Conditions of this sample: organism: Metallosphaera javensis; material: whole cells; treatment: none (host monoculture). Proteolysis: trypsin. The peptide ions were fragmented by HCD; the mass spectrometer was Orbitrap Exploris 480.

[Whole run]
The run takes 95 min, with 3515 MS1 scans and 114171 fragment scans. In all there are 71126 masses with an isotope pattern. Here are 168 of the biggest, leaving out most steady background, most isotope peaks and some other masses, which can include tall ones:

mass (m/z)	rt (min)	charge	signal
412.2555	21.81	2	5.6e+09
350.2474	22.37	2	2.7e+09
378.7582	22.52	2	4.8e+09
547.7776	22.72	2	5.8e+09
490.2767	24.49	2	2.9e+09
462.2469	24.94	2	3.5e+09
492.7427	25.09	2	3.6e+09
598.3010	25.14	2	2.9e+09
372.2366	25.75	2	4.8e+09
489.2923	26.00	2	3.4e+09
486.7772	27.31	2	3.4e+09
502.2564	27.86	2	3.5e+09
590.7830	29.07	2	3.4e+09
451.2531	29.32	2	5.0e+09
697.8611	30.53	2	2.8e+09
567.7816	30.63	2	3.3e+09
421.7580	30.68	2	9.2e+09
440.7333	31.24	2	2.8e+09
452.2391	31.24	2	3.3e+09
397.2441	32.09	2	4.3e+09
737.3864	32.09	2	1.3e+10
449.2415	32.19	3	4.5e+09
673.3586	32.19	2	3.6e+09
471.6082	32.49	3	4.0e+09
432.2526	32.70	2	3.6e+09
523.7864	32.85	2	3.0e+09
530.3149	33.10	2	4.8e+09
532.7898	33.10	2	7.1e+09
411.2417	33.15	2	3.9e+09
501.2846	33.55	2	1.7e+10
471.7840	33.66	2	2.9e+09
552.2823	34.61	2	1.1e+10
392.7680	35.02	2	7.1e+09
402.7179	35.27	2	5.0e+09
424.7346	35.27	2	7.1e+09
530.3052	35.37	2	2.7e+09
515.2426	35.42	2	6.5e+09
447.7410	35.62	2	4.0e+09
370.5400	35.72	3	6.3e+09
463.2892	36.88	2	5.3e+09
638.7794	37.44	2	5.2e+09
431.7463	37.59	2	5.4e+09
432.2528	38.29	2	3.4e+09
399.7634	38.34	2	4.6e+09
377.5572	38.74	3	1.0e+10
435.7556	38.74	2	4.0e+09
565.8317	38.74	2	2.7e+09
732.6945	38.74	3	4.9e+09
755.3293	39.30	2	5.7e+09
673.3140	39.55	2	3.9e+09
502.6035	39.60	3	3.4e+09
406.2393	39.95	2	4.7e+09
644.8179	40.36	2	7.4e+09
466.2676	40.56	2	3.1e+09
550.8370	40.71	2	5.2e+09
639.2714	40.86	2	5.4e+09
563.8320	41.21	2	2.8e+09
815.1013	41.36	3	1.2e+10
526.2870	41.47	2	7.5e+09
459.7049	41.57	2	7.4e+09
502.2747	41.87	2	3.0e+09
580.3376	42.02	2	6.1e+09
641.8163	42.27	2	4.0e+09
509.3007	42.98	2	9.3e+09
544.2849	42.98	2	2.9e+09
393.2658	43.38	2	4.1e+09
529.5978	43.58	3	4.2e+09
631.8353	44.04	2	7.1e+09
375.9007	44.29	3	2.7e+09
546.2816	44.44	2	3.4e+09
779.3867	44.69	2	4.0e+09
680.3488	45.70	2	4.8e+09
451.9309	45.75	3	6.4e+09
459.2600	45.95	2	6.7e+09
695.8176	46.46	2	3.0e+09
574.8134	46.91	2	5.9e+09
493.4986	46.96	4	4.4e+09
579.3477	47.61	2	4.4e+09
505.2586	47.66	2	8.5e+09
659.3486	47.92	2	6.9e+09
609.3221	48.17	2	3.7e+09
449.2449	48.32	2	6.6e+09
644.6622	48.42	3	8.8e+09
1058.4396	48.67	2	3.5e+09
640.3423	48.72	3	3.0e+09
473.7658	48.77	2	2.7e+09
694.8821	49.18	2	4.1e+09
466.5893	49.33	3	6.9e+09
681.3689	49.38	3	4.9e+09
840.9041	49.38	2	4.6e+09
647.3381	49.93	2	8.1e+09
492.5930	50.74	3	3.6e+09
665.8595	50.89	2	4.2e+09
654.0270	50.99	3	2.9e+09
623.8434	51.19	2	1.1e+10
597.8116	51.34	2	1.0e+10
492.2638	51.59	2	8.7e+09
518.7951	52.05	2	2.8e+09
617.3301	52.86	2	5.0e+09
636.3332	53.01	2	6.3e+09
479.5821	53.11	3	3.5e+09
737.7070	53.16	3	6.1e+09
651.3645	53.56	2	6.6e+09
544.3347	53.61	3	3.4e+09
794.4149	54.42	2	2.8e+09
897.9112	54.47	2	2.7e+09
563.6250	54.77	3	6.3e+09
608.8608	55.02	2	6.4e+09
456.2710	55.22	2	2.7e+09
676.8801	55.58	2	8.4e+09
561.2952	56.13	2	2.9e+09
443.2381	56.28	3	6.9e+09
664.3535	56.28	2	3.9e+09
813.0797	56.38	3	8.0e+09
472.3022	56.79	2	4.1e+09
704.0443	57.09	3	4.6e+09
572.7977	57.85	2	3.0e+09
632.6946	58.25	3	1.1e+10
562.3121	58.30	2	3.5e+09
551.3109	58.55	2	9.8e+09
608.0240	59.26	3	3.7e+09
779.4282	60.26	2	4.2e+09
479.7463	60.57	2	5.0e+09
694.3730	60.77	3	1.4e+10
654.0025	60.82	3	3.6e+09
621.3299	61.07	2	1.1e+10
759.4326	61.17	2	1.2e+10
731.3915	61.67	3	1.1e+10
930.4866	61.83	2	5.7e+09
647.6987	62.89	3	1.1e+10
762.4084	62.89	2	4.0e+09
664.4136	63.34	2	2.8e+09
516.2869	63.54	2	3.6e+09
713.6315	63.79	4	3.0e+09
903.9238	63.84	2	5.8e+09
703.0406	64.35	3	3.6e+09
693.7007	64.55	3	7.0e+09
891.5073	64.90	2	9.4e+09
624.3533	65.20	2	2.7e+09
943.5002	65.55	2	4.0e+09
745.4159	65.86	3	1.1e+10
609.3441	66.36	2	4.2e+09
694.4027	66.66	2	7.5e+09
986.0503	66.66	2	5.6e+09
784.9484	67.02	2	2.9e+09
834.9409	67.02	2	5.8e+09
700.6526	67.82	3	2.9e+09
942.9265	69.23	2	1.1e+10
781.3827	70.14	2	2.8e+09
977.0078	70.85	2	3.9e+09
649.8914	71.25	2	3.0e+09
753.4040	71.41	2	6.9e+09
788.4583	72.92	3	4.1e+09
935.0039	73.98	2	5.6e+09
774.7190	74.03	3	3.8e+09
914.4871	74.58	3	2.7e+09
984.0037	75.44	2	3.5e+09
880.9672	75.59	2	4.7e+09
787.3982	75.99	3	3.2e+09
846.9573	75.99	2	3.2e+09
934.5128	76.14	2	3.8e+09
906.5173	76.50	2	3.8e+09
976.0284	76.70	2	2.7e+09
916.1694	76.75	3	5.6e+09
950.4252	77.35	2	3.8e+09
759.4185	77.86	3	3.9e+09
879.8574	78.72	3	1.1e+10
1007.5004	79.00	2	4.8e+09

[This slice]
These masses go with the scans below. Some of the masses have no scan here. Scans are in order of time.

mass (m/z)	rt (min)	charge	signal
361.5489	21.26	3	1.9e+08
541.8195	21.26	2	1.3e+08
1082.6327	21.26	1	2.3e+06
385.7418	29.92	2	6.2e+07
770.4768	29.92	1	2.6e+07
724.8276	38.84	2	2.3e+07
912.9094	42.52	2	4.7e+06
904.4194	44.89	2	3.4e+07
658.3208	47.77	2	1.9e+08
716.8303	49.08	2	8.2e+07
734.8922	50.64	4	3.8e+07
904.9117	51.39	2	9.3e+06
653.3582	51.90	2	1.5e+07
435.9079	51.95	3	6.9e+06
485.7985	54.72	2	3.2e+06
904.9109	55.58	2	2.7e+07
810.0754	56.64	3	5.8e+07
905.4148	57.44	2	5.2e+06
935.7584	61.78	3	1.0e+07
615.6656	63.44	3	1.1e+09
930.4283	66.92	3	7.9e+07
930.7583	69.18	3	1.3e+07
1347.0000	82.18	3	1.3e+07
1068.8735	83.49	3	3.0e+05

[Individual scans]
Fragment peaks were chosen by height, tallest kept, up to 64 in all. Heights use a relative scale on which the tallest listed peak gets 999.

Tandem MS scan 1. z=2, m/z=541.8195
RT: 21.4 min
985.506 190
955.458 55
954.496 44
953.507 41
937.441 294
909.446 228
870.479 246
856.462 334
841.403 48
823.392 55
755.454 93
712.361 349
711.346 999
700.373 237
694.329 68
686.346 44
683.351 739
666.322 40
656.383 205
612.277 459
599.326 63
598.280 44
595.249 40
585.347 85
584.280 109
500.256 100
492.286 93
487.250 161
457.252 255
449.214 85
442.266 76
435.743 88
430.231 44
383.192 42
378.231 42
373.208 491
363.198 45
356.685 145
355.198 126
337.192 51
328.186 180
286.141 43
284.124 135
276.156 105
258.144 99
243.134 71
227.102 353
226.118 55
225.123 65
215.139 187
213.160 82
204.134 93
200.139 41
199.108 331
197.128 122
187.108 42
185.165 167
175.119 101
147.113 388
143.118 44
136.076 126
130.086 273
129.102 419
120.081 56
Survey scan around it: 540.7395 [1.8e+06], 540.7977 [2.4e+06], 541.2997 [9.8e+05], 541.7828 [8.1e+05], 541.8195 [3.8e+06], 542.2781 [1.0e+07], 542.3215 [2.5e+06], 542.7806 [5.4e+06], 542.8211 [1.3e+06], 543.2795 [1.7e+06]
Matched peaks:
175.119  y1 +R
457.252  y4 +PGQ
585.347  y5 +K
656.383  y6 +A
755.454  y7 +V
378.231  y7²⁺
870.479  y8 +D
435.743  y8²⁺
492.286  y9²⁺ +L
213.160  b2 +VL
328.186  b3 +D
185.165  a2
Putative peptide: VLDVAKPGQR, 0.99

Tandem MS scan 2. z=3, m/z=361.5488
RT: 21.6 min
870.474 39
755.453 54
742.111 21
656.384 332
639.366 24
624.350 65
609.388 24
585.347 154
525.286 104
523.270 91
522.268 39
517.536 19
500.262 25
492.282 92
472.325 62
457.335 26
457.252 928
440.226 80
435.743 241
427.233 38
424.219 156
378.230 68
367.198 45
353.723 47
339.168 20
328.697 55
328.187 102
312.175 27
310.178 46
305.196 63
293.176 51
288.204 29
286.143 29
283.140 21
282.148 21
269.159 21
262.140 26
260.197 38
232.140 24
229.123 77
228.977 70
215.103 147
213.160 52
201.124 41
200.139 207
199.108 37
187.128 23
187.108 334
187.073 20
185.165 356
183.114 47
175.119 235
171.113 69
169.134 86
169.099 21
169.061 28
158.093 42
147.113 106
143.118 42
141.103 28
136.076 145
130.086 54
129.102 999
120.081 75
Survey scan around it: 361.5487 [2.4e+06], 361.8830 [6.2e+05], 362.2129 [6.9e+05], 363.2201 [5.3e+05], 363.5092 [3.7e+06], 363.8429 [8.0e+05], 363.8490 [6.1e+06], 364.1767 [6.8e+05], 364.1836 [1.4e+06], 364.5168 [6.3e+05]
Same neutral mass as scan 1, at another charge and at about the same time. The peaks in common include scan 1's y4, y5, y6, y7, y7²⁺, y8, y8²⁺ and y9²⁺.
Matched peaks:
175.119  y1 +R
457.252  y4 +PGQ
585.347  y5 +K
293.176  y5²⁺
656.384  y6 +A
328.697  y6²⁺
755.453  y7 +V
378.230  y7²⁺
870.474  y8 +D
435.743  y8²⁺
492.282  y9²⁺ +L
213.160  b2 +VL
328.187  b3 +D
158.093  y1-NH3
440.226  y4-NH3
427.233  y8-NH3²⁺
310.178  b3-H2O
185.165  a2
143.118  internal-VA-CO
171.113  internal-VA
187.108  internal-DV-CO
200.139  internal-AK
215.103  internal-DV
283.140  internal-PGQ
Putative peptide: VLDVAKPGQR, 0.99

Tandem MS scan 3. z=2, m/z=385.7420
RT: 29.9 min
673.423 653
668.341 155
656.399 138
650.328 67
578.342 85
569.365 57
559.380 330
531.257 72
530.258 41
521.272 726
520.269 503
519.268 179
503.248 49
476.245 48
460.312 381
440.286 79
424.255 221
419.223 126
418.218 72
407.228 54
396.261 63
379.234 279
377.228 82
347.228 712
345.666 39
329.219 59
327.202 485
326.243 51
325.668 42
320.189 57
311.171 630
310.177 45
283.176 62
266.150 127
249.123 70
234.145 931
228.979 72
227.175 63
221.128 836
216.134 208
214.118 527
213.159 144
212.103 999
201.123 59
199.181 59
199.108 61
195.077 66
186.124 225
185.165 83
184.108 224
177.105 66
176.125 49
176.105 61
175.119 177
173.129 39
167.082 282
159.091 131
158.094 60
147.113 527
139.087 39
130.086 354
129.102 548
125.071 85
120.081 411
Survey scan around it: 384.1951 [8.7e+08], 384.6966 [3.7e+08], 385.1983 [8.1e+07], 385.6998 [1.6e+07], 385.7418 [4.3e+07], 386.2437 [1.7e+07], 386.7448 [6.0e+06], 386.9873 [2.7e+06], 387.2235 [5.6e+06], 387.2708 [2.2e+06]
Matched peaks:
147.113  y1 +K
234.145  y2 +S
347.228  y3 +L
460.312  y4 +I
559.380  y5 +V
673.423  y6 +N
212.103  b2 +PN
311.171  b3 +V
424.255  b4 +I
129.102  y1-H2O
130.086  y1-NH3
216.134  y2-H2O
329.219  y3-H2O
656.399  y6-NH3
195.077  b2-NH3
407.228  b4-NH3
184.108  a2
283.176  a3
396.261  a4
377.228  parent-NH3²⁺
173.129  internal-LS-CO
185.165  internal-VI-CO
186.124  internal-NV-CO
199.181  internal-IL-CO
201.123  internal-LS
213.159  internal-VI
214.118  internal-NV
227.175  internal-IL
326.243  internal-VIL
327.202  internal-NVI
440.286  internal-NVIL
Putative peptide: PNVILSK, 0.99

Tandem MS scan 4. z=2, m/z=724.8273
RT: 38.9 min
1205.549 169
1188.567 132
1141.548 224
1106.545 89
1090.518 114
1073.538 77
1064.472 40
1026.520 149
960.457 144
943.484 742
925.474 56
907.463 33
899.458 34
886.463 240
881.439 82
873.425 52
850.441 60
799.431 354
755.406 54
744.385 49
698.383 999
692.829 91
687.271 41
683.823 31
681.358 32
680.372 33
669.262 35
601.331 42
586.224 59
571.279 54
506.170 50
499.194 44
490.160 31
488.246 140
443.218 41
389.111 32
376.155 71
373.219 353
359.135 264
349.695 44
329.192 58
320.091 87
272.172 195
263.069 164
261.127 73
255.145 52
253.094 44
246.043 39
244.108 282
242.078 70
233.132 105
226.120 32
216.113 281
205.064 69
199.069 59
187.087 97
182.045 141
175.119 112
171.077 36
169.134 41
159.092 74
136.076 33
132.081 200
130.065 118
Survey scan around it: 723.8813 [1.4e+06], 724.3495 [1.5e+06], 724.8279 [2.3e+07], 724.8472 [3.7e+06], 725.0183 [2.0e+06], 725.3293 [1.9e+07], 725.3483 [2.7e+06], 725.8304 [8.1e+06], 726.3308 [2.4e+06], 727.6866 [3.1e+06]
Matched peaks:
175.119  y1 +R
272.172  y2 +P
373.219  y3 +T
488.246  y4 +D
601.331  y5 +I
698.383  y6 +P
349.695  y6²⁺
799.431  y7 +T
886.463  y8 +S
943.484  y9 +G
1090.518  y10 +M[+15.9949]
1205.549  y11 +D
244.108  b2 +GW
359.135  b3 +D
506.170  b4 +M[+15.9949]
255.145  y2-NH3
680.372  y6-H2O
681.358  y6-NH3
925.474  y9-H2O
1026.520  y10-CH4SO
1141.548  y11-CH4SO
499.194  b5-CH4SO
586.224  b6-CH4SO
687.271  b7-CH4SO
216.113  a2
692.829  parent-CH4SO²⁺
205.064  internal-M[+15.9949]G
263.069  internal-DM[+15.9949]
320.091  internal-DM[+15.9949]G
159.092  imm. W
Putative peptide: GWDM[+15.9949]GSTPIDTPR, 0.99
Further peaks fit a co-eluting peptide: M[+15.9949]LDLSESTIHMR, charge 2, m/z 724.85; its peaks: b2 261.127, b3 376.155, y3 443.218, y6 744.385, y7 873.425, y8 960.457, y9 1073.538, y10 1188.567

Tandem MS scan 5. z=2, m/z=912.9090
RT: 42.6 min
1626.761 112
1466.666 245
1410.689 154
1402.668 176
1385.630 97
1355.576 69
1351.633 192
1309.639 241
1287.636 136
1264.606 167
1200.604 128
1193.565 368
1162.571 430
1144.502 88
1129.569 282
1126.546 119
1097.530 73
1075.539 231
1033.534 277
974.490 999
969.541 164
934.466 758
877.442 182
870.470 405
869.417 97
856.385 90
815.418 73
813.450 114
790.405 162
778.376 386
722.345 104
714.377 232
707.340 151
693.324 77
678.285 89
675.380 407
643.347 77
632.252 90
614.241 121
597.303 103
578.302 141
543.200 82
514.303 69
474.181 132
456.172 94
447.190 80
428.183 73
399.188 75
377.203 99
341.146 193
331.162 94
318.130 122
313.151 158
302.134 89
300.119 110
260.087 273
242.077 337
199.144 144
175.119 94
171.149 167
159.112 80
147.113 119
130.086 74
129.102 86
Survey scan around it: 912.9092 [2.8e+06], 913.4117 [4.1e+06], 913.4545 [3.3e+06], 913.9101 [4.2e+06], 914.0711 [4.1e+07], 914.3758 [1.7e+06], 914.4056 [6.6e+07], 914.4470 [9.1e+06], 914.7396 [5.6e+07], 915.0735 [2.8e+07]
Matched peaks:
147.113  y1 +K
578.302  y5
707.340  y6 +E
778.376  y7 +A
877.442  y8 +V
934.466  y9 +G
1033.534  y10 +V
1193.565  y11 +C[+57.0215]
1264.606  y12 +A
1351.633  y13 +S
1466.666  y14 +D
260.087  b3 +N[+0.9840]GS
474.181  b5 +VD
632.252  b7 +SA
129.102  y1-H2O
130.086  y1-NH3
714.377  y7-CH4SO
813.450  y8-CH4SO
870.470  y9-CH4SO
969.541  y10-CH4SO
1129.569  y11-CH4SO
1200.604  y12-CH4SO
1287.636  y13-CH4SO
1402.668  y14-CH4SO
242.077  b3-H2O
341.146  b4-H2O
456.172  b5-H2O
543.200  b6-H2O
614.241  b7-H2O
302.134  internal-SVD
Putative peptide: N[+0.9840]GSVDSAC[+57.0215]VGVAENM[+15.9949]GIK, 0.99

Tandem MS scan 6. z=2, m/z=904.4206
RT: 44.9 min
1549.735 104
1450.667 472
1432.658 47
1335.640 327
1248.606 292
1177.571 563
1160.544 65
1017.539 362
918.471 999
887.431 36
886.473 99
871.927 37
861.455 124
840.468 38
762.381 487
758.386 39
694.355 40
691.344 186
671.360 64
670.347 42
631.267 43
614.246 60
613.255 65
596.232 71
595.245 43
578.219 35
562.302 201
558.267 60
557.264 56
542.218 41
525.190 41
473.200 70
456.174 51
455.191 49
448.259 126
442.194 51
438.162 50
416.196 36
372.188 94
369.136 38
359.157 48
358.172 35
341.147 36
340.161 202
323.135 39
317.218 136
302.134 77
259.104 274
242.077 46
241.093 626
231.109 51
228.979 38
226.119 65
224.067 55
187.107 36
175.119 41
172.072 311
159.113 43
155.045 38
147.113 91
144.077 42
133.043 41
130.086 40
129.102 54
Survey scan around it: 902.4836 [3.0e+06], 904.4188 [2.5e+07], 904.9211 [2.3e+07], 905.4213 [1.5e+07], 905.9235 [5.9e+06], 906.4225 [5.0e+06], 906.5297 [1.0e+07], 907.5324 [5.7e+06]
Matched peaks:
147.113  y1 +K
317.218  y3 +GI
448.259  y4 +M
562.302  y5 +N
691.344  y6 +E
762.381  y7 +A
861.455  y8 +V
918.471  y9 +G
1017.539  y10 +V
1177.571  y11 +C[+57.0215]
1248.606  y12 +A
1335.640  y13 +S
1450.667  y14 +D
1549.735  y15 +V
172.072  b2 +NG
259.104  b3 +S
358.172  b4 +V
473.200  b5 +D
631.267  b7 +SA
129.102  y1-H2O
130.086  y1-NH3
1160.544  y11-NH3
1432.658  y14-H2O
155.045  b2-NH3
241.093  b3-H2O
242.077  b3-NH3
340.161  b4-H2O
341.147  b4-NH3
455.191  b5-H2O
456.174  b5-NH3
542.218  b6-H2O
613.255  b7-H2O
614.246  b7-NH3
144.077  a2
231.109  a3
159.113  internal-SV-CO
187.107  internal-SV
302.134  internal-SVD
359.157  internal-GSVD
416.196  internal-C[+57.0215]VGV
133.043  imm. C(cam)
Putative peptide: NGSVDSAC[+57.0215]VGVAENMGIK, 0.99

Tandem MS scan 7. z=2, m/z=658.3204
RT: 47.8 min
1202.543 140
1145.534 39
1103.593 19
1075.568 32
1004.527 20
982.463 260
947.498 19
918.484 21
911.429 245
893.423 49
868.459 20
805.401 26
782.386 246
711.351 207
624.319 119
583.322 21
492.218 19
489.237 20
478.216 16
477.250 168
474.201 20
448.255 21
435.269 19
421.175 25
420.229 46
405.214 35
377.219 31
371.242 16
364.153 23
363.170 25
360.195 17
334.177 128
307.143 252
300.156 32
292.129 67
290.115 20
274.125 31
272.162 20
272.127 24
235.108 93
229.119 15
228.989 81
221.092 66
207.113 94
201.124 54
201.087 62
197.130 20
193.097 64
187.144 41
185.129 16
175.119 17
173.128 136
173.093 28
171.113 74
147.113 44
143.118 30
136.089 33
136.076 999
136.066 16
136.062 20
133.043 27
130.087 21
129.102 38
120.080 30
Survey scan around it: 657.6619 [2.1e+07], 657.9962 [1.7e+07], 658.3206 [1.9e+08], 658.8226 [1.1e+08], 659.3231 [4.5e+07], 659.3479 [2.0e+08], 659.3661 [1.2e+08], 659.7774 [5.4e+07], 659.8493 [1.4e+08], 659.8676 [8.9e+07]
Matched peaks:
147.113  y1 +K
307.143  y2 +C[+57.0215]
420.229  y3 +L
477.250  y4 +G
624.319  y5 +F
711.351  y6 +S
782.386  y7 +A
911.429  y8 +E
982.463  y9 +A
1145.534  y10 +Y
1202.543  y11 +G
171.113  b2 +LG
334.177  b3 +Y
405.214  b4 +A
129.102  y1-H2O
130.087  y1-NH3
290.115  y2-NH3
893.423  y8-H2O
143.118  a2
377.219  a4
173.093  internal-AE-CO
193.097  internal-GY-CO
201.087  internal-AE
207.113  internal-YA-CO
221.092  internal-GY
235.108  internal-YA
272.127  internal-AEA
274.125  internal-LC[+57.0215]
292.129  internal-GYA
363.170  internal-ASFG
364.153  internal-YAE
421.175  internal-GYAE
478.216  internal-FGLC[+57.0215]
120.080  imm. F
133.043  imm. C(cam)
136.076  imm. Y
Putative peptide: LGYAEASFGLC[+57.0215]K, 0.99

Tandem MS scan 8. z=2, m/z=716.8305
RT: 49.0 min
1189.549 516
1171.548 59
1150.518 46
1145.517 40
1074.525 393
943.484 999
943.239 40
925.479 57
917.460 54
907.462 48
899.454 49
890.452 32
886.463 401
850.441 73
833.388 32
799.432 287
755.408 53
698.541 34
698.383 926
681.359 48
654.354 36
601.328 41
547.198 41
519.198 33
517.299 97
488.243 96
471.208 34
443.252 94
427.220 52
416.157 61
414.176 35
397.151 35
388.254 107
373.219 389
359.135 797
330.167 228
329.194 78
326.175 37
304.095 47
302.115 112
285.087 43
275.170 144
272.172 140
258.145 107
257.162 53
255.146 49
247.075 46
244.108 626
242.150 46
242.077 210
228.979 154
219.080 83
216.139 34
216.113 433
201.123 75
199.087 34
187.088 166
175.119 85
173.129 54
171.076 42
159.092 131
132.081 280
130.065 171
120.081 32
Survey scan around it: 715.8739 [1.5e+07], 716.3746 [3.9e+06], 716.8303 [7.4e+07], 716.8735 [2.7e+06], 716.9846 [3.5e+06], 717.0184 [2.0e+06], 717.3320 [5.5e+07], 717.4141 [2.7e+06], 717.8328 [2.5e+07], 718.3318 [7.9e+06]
Relative to scan 4, this peptide measures about 15.99 Da lighter. The peaks in common include scan 4's y2, y3, y4, y5, y6, y7, y8 and y9. Shifted by that mass: that scan's y10 to 1074.525, y11 to 1189.549.
Matched peaks:
175.119  y1 +R
272.172  y2 +P
373.219  y3 +T
488.243  y4 +D
601.328  y5 +I
698.383  y6 +P
799.432  y7 +T
886.463  y8 +S
943.484  y9 +G
1074.525  y10 +M
1189.549  y11 +D
244.108  b2 +GW
359.135  b3 +D
547.198  b5 +MG
255.146  y2-NH3
681.359  y6-NH3
925.479  y9-H2O
1171.548  y11-H2O
216.113  a2
219.080  internal-DM-CO
247.075  internal-DM
302.115  internal-WD
304.095  internal-DMG
330.167  internal-IDT
427.220  internal-TPID
159.092  imm. W
Putative peptide: GWDMGSTPIDTPR, 0.99

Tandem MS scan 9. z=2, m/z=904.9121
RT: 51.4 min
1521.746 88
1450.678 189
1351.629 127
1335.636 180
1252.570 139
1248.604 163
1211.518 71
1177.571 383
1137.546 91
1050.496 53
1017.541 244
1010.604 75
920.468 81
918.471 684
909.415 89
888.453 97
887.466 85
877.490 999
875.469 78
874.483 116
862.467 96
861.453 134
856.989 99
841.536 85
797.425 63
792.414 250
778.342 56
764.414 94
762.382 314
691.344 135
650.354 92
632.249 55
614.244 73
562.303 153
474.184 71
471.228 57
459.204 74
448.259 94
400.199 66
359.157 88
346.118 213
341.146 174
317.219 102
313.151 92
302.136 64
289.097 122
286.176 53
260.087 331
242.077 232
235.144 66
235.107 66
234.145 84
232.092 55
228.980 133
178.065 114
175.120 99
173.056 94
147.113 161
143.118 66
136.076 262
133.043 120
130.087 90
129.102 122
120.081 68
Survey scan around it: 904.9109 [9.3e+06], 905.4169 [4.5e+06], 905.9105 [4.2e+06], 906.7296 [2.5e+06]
Relative to scan 6, this peptide measures about 0.98 Da heavier. Shared peaks include that scan's y7, y8, y9, y10, y11, y12, y13 and y14. Shifted by that mass: that scan's b2 to 173.056, b3 to 260.087, b4 to 359.157, b5 to 474.184, b7 to 632.249.
Matched peaks:
147.113  y1 +K
317.219  y3 +GI
448.259  y4 +M
562.303  y5 +N
691.344  y6 +E
762.382  y7 +A
861.453  y8 +V
918.471  y9 +G
1017.541  y10 +V
1177.571  y11 +C[+57.0215]
1248.604  y12 +A
1335.636  y13 +S
1450.678  y14 +D
173.056  b2 +N[+0.9840]G
260.087  b3 +S
359.157  b4 +V
474.184  b5 +D
632.249  b7 +SA
129.102  y1-H2O
130.087  y1-NH3
242.077  b3-H2O
341.146  b4-H2O
614.244  b7-H2O
232.092  a3
302.136  internal-SVD
133.043  imm. C(cam)
Putative peptide: N[+0.9840]GSVDSAC[+57.0215]VGVAENMGIK, 0.98

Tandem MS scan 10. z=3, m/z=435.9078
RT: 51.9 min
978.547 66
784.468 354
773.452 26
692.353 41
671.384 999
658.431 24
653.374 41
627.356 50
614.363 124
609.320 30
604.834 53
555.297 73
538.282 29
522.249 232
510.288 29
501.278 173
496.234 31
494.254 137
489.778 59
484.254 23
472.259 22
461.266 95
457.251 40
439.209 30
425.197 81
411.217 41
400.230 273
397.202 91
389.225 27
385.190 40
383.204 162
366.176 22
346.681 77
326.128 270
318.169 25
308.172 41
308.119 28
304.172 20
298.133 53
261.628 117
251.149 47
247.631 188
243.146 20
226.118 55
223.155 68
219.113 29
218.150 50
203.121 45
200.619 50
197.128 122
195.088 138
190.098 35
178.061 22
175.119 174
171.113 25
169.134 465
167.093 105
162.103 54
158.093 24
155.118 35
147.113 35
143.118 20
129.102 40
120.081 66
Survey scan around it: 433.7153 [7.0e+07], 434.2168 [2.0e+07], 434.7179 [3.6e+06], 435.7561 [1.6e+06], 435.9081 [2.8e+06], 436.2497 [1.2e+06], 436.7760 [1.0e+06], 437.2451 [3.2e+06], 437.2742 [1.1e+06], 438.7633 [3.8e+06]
Matched peaks:
175.119  y1 +R
400.230  y3 +PQ
200.619  y3²⁺
501.278  y4 +T
614.363  y5 +L
671.384  y6 +G
784.468  y7 +I
461.266  y8²⁺ +H
978.547  y9 +G
489.778  y9²⁺
555.297  y10²⁺ +M
604.834  y11²⁺ +V
197.128  b2 +PV
385.190  b4 +MG
522.249  b5 +H
261.628  b5²⁺
318.169  b6²⁺ +I
692.353  b7 +G
346.681  b7²⁺
158.093  y1-NH3
383.204  y3-NH3
484.254  y4-NH3
653.374  y6-H2O
169.134  a2
494.254  a5
143.118  internal-IG-CO
167.093  internal-GH-CO
171.113  internal-IG
195.088  internal-GH
223.155  internal-HI-CO
226.118  internal-PQ
251.149  internal-HI
308.172  internal-GHI
326.128  internal-MGH
425.197  internal-VMGH
439.209  internal-MGHI
Putative peptide: PVMGHIGLTPQR, 0.99

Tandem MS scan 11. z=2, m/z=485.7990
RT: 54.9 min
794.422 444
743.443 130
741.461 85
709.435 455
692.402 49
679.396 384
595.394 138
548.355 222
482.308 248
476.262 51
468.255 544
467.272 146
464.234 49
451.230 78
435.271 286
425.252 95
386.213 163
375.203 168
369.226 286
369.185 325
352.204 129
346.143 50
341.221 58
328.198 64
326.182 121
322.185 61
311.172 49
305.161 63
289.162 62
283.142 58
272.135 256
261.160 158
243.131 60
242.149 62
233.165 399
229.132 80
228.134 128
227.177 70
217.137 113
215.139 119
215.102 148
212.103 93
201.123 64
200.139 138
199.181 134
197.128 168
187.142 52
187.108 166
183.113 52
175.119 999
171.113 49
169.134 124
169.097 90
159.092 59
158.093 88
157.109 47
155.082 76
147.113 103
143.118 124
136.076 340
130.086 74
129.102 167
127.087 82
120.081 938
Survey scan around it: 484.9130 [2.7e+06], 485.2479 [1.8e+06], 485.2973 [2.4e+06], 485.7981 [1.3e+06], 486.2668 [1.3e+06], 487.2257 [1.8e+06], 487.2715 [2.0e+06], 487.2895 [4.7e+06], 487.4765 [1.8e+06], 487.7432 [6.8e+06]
Matched peaks:
175.119  y1 +R
369.226  y3 +PP
482.308  y4 +L
595.394  y5 +L
709.435  y6 +N
261.160  b2 +FL
375.203  b3 +N
157.109  y1-H2O
158.093  y1-NH3
692.402  y6-NH3
233.165  a2
341.221  internal-LNL
120.081  imm. F
Putative peptide: FLNLLPPR as its M+1 isotope, 0.98

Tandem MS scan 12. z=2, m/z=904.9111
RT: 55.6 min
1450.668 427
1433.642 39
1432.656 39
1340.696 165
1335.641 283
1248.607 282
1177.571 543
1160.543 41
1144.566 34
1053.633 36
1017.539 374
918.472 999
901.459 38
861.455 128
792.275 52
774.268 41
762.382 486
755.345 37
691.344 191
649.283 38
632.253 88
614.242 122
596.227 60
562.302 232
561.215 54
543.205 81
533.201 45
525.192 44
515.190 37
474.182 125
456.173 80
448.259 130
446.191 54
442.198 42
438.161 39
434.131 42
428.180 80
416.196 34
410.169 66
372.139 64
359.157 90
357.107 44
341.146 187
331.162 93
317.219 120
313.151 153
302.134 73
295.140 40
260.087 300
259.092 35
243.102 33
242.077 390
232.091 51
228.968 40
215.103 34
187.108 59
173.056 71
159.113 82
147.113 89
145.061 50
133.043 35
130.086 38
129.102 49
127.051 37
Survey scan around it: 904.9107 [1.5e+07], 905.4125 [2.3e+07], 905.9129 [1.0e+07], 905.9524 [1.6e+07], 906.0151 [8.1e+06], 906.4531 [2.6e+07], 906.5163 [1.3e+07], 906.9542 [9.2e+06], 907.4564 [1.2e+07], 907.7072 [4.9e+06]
The same precursor as scan 9, but 4 min later. The peaks in common include that scan's y7, y8, y9, y10, y11, y12, y13 and y14.
Matched peaks:
147.113  y1 +K
317.219  y3 +GI
448.259  y4 +M
562.302  y5 +N
691.344  y6 +E
762.382  y7 +A
861.455  y8 +V
918.472  y9 +G
1017.539  y10 +V
1177.571  y11 +C[+57.0215]
1248.607  y12 +A
1335.641  y13 +S
1450.668  y14 +D
173.056  b2 +N[+0.9840]G
260.087  b3 +S
359.157  b4 +V
474.182  b5 +D
561.215  b6 +S
632.253  b7 +A
792.275  b8 +C[+57.0215]
129.102  y1-H2O
130.086  y1-NH3
1160.543  y11-NH3
1432.656  y14-H2O
1433.642  y14-NH3
242.077  b3-H2O
341.146  b4-H2O
456.173  b5-H2O
543.205  b6-H2O
614.242  b7-H2O
774.268  b8-H2O
145.061  a2
232.091  a3
331.162  a4
446.191  a5
159.113  internal-SV-CO
187.108  internal-SV
215.103  internal-VD
302.134  internal-SVD
416.196  internal-C[+57.0215]VGV
434.131  internal-DSAC[+57.0215]
133.043  imm. C(cam)
Putative peptide: N[+0.9840]GSVDSAC[+57.0215]VGVAENMGIK, 0.99

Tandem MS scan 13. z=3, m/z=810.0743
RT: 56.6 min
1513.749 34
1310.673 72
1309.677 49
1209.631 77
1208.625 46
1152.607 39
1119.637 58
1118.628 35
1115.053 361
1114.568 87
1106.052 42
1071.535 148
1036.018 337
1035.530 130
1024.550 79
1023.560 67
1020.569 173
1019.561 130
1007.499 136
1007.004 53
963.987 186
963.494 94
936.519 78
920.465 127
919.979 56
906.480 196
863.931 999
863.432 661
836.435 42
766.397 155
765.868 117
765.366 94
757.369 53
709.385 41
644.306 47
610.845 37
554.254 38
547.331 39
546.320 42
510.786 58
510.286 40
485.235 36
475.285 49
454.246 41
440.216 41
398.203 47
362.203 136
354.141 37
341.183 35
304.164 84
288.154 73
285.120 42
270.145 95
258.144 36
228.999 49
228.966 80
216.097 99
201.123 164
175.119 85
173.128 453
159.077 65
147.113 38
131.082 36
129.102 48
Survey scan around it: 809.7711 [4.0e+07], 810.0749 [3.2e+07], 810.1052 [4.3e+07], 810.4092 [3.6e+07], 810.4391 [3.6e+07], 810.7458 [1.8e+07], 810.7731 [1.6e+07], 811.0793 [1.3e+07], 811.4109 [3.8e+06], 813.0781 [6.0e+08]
Matched peaks:
175.119  y1 +R
304.164  y2 +E
644.306  y5 +NPE
765.366  y13²⁺
863.432  y15²⁺ +PV
919.979  y16²⁺ +I
963.494  y17²⁺ +S
1007.004  y18²⁺ +S
1035.530  y19²⁺ +G
1114.568  y21²⁺ +SA
201.123  b2 +SI
288.154  b3 +S
1106.052  y21-NH3²⁺
270.145  b3-H2O
341.183  b4-H2O
398.203  b5-H2O
485.235  b6-H2O
173.128  a2
216.097  internal-SAG
765.868  y13²⁺ iso1
863.931  y15²⁺ iso1
963.987  y17²⁺ iso1
Putative peptide: SISAGSSIPVPAGIRDFENPEER, 0.99

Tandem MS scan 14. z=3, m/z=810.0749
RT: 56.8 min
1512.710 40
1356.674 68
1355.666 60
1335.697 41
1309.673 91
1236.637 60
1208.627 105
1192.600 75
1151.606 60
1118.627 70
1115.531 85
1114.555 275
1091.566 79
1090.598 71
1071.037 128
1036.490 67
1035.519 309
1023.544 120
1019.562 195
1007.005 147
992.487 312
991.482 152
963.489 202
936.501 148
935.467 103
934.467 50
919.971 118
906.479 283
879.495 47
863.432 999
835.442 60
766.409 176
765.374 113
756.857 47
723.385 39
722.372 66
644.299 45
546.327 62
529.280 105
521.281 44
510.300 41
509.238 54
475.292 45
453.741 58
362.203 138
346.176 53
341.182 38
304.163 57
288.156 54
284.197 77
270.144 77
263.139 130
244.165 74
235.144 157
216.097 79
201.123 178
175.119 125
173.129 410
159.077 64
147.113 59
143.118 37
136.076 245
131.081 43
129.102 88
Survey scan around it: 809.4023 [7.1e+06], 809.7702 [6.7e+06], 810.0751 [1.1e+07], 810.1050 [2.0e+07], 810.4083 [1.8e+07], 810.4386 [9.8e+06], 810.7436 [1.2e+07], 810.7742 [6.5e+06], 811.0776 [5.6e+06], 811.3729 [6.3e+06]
The same precursor as scan 13 and at about the same time. Shared peaks include scan 13's y5, y13²⁺, y15²⁺, y16²⁺, y17²⁺, y18²⁺, y19²⁺ and y21²⁺.
Matched peaks:
175.119  y1 +R
304.163  y2 +E
644.299  y5 +NPE
765.374  y13²⁺
863.432  y15²⁺ +PV
919.971  y16²⁺ +I
963.489  y17²⁺ +S
1007.005  y18²⁺ +S
1035.519  y19²⁺ +G
1071.037  y20²⁺ +A
1114.555  y21²⁺ +S
201.123  b2 +SI
288.156  b3 +S
1512.710  y13-NH3
756.857  y13-NH3²⁺
270.144  b3-H2O
341.182  b4-H2O
173.129  a2
131.081  internal-SA-CO
159.077  internal-SA
216.097  internal-SAG
Putative peptide: SISAGSSIPVPAGIRDFENPEER, 0.99

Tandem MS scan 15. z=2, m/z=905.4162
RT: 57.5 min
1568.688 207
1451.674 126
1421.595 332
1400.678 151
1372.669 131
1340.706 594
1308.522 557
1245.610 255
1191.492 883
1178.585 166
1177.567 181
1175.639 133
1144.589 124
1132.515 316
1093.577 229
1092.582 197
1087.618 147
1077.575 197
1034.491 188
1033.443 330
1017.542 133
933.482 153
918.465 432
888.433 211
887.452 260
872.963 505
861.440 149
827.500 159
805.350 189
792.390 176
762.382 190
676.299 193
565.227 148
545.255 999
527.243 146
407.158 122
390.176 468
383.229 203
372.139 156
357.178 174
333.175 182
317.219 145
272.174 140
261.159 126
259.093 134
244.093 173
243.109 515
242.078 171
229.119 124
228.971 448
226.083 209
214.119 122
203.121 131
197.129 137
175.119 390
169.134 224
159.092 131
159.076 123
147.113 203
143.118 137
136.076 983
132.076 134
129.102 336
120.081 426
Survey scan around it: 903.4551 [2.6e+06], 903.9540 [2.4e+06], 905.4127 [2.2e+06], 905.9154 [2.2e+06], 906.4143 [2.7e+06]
Matched peaks:
147.113  y1 +K
317.219  y3 +GI
762.382  y7
861.440  y8 +V
918.465  y9 +G
1017.542  y10 +V
1177.567  y11 +C[+57.0215]
129.102  y1-H2O
242.078  b3-H2O
Putative peptide: N[+0.9840]GSVDSAC[+57.0215]VGVAENMGIK as its M+1 isotope, 0.85

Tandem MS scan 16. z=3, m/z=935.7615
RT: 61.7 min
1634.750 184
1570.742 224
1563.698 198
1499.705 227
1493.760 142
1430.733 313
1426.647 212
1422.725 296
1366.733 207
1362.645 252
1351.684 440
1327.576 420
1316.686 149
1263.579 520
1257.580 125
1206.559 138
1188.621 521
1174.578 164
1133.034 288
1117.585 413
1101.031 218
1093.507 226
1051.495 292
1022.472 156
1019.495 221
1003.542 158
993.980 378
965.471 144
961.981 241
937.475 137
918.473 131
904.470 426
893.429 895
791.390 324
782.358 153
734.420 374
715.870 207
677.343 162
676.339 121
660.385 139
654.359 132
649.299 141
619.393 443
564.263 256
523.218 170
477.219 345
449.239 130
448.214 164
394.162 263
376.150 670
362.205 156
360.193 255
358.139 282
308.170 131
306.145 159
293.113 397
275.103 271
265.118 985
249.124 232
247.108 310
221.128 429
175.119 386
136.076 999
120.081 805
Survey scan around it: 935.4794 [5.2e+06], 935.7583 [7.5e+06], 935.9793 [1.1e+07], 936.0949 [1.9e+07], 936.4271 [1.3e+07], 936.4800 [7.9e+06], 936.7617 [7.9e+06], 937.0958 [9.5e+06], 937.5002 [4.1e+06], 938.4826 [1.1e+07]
Matched peaks:
175.119  y1 +R
893.429  y7
1022.472  y8 +E
1093.507  y9 +A
1327.576  y11 +SM[+15.9949]
1426.647  y12 +V
1563.698  y13 +H
782.358  y13²⁺
1634.750  y14 +A
965.471  y17²⁺ +PVV
993.980  y18²⁺ +G
1051.495  y19²⁺ +D
1133.034  y20²⁺ +Y
1206.559  y21²⁺ +F
293.113  b2 +EY
394.162  b3 +T
1263.579  y11-CH4SO
1362.645  y12-CH4SO
1499.705  y13-CH4SO
1570.742  y14-CH4SO
961.981  y18-CH4SO²⁺
1019.495  y19-CH4SO²⁺
1101.031  y20-CH4SO²⁺
275.103  b2-H2O
376.150  b3-H2O
523.218  b4-H2O
265.118  a2
221.128  internal-TF-CO
249.124  internal-TF
308.170  internal-VAH
120.081  imm. F
136.076  imm. Y
Putative peptide: EYTFYDGPVVAHVSM[+15.9949]AEPFC[+57.0215]NSLR, 0.99

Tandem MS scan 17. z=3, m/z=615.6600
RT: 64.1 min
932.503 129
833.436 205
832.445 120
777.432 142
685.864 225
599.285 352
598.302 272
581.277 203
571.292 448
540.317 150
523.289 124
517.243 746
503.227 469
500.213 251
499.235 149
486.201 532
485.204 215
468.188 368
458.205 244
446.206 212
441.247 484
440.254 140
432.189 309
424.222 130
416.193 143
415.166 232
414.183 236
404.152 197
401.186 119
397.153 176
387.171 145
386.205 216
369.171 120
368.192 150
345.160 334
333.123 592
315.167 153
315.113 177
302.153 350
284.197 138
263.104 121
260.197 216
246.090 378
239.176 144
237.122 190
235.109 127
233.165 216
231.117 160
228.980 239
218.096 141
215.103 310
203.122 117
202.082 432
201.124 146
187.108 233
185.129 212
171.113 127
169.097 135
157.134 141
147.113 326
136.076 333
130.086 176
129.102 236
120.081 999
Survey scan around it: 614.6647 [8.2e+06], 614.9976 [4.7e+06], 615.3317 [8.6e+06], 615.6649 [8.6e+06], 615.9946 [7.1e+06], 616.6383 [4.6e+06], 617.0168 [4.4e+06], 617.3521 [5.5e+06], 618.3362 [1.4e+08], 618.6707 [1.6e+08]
Matched peaks: nothing assigned
Putative peptide: not identified

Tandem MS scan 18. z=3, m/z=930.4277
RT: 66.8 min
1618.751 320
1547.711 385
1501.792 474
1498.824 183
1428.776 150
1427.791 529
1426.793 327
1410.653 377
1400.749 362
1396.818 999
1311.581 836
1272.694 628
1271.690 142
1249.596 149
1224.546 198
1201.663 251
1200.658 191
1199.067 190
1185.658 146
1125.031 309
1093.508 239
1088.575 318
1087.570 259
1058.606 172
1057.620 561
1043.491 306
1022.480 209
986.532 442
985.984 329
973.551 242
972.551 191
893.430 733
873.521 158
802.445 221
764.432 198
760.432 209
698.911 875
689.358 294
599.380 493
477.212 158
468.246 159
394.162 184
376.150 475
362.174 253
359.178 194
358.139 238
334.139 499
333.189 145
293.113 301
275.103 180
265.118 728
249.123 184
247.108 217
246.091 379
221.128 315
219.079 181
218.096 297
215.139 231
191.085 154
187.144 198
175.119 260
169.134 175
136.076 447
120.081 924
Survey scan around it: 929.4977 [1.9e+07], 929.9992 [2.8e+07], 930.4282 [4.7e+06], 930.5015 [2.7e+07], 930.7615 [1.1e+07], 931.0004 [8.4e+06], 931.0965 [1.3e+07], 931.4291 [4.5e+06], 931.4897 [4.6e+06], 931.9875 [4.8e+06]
Compared with scan 16, this peptide measures about 16.00 Da lighter. The peaks in common include scan 16's b2, b3, y1, y7, y8 and y9. Shifted by that mass, divided by the ion's charge: scan 16's y11 to 1311.581, y12 to 1410.653, y13 to 1547.711, y14 to 1618.751, y18²⁺ to 985.984.
Matched peaks:
175.119  y1 +R
893.430  y7
1022.480  y8 +E
1093.508  y9 +A
1224.546  y10 +M
1311.581  y11 +S
1410.653  y12 +V
1547.711  y13 +H
1618.751  y14 +A
985.984  y18²⁺
1043.491  y19²⁺ +D
1125.031  y20²⁺ +Y
293.113  b2 +EY
394.162  b3 +T
275.103  b2-H2O
376.150  b3-H2O
265.118  a2
120.081  imm. F
136.076  imm. Y
Putative peptide: EYTFYDGPVVAHVSMAEPFC[+57.0215]NSLR, 0.99
Further peaks fit a co-eluting peptide: ITTGSQALDGLLGGGIETR, charge 2, m/z 930.00; its peaks: b2 215.139, y7 689.358, y8 802.445, y10 972.551, y11 1087.570, y12 1200.658, y13 1271.690

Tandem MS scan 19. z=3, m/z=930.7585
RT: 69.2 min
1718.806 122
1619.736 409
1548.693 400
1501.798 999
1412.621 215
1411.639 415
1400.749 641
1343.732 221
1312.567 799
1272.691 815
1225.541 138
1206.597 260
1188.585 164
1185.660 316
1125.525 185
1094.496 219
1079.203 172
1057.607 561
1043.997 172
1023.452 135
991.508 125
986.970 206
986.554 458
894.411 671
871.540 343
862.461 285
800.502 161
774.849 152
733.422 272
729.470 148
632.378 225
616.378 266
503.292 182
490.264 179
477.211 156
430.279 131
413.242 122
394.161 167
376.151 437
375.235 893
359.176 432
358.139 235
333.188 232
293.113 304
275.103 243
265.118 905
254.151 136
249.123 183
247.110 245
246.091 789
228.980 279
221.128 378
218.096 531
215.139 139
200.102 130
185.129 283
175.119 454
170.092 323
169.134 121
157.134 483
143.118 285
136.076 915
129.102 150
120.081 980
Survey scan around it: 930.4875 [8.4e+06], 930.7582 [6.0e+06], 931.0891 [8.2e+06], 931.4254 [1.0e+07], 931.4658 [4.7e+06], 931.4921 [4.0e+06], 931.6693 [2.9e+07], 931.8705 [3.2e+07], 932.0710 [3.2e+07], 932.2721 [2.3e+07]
Relative to scan 18, the neutral mass is about 0.99 Da heavier. The peaks in common include scan 18's b2, b3 and y1. Shifted by that mass: that scan's y7 to 894.411, y8 to 1023.452, y9 to 1094.496, y10 to 1225.541, y11 to 1312.567.
Matched peaks:
175.119  y1 +R
375.235  y3 +SL
490.264  y4 +N[+0.9840]
894.411  y7 +PFC[+57.0215]
1023.452  y8 +E
1094.496  y9 +A
1225.541  y10 +M
1312.567  y11 +S
1411.639  y12 +V
1548.693  y13 +H
774.849  y13²⁺
1619.736  y14 +A
1718.806  y15 +V
1043.997  y19²⁺
1125.525  y20²⁺ +Y
293.113  b2 +EY
394.161  b3 +T
275.103  b2-H2O
376.151  b3-H2O
265.118  a2
221.128  internal-TF-CO
249.123  internal-TF
254.151  internal-GPV
120.081  imm. F
136.076  imm. Y
Putative peptide: EYTFYDGPVVAHVSMAEPFC[+57.0215]N[+0.9840]SLR, 0.99

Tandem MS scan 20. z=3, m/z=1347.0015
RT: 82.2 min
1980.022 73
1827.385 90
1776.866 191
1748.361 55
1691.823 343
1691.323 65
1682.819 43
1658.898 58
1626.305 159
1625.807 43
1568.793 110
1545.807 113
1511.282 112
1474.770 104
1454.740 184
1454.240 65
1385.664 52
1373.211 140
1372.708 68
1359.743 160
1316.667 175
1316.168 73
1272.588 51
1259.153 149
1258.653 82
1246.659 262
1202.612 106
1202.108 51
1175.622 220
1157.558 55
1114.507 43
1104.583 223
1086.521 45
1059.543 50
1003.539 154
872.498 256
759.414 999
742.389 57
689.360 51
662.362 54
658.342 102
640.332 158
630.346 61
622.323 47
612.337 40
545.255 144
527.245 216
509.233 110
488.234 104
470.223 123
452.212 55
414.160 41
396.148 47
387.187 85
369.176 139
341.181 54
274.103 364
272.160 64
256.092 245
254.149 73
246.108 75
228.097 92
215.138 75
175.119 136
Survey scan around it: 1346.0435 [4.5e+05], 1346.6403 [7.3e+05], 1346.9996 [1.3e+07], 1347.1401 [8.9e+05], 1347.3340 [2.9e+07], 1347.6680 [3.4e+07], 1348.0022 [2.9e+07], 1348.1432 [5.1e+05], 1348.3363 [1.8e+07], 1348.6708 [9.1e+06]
Matched peaks:
175.119  y1 +R
1691.323  y32²⁺
274.103  b3 +DGT
387.187  b4 +L
488.234  b5 +T
545.255  b6 +G
658.342  b7 +I
1682.819  y32-NH3²⁺
256.092  b3-H2O
369.176  b4-H2O
470.223  b5-H2O
527.245  b6-H2O
640.332  b7-H2O
246.108  a3
630.346  a7
254.149  internal-GTL-H2O
272.160  internal-GTL
Putative peptide: DGTLTGIVDDLYIDLGAASHGTYLADIAATM[+15.9949]LPGPYSVR, 0.25; else DGTLTGIVDDLYIDLGAASHGTYLADIAATMLP[+15.9949]GPYSVR, 0.10

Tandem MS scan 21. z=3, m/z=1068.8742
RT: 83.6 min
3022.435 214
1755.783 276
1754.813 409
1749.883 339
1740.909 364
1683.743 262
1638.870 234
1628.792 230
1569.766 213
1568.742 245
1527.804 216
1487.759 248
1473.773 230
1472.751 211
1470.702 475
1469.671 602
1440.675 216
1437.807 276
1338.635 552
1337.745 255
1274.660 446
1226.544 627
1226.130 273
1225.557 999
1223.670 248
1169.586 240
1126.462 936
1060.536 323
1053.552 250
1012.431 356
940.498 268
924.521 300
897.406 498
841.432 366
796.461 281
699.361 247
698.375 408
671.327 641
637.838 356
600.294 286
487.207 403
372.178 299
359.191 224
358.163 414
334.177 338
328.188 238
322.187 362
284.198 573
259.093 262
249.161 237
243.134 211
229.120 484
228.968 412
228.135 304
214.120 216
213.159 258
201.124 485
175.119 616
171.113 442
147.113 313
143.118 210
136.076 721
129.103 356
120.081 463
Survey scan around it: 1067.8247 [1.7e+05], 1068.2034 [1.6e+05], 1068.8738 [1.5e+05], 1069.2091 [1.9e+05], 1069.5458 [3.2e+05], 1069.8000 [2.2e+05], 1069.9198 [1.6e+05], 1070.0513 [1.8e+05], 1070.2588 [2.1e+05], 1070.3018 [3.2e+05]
Matched peaks: nothing assigned
Putative peptide: none found

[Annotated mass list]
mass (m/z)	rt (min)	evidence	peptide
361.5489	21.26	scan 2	VLDVAKPGQR
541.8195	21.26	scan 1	VLDVAKPGQR
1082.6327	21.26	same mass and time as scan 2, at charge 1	VLDVAKPGQR
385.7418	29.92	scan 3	PNVILSK
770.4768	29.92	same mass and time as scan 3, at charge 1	PNVILSK
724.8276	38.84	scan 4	GWDM[+15.9949]GSTPIDTPR
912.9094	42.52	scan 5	N[+0.9840]GSVDSAC[+57.0215]VGVAENM[+15.9949]GIK
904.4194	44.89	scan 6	NGSVDSAC[+57.0215]VGVAENMGIK
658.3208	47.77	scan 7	LGYAEASFGLC[+57.0215]K
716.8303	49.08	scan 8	GWDMGSTPIDTPR
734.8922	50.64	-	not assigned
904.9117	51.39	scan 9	N[+0.9840]GSVDSAC[+57.0215]VGVAENMGIK
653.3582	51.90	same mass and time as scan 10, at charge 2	PVMGHIGLTPQR
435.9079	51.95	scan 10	PVMGHIGLTPQR
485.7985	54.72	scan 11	FLNLLPPR as its M+1 isotope
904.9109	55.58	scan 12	N[+0.9840]GSVDSAC[+57.0215]VGVAENMGIK
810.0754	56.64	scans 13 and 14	SISAGSSIPVPAGIRDFENPEER
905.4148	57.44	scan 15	N[+0.9840]GSVDSAC[+57.0215]VGVAENMGIK as its M+1 isotope
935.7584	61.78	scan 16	EYTFYDGPVVAHVSM[+15.9949]AEPFC[+57.0215]NSLR
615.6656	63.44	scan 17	not assigned
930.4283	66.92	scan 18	EYTFYDGPVVAHVSMAEPFC[+57.0215]NSLR
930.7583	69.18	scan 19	EYTFYDGPVVAHVSMAEPFC[+57.0215]N[+0.9840]SLR
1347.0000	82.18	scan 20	DGTLTGIVDDLYIDLGAASHGTYLADIAATM[+15.9949]LPGPYSVR (only a guess)
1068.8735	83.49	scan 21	not assigned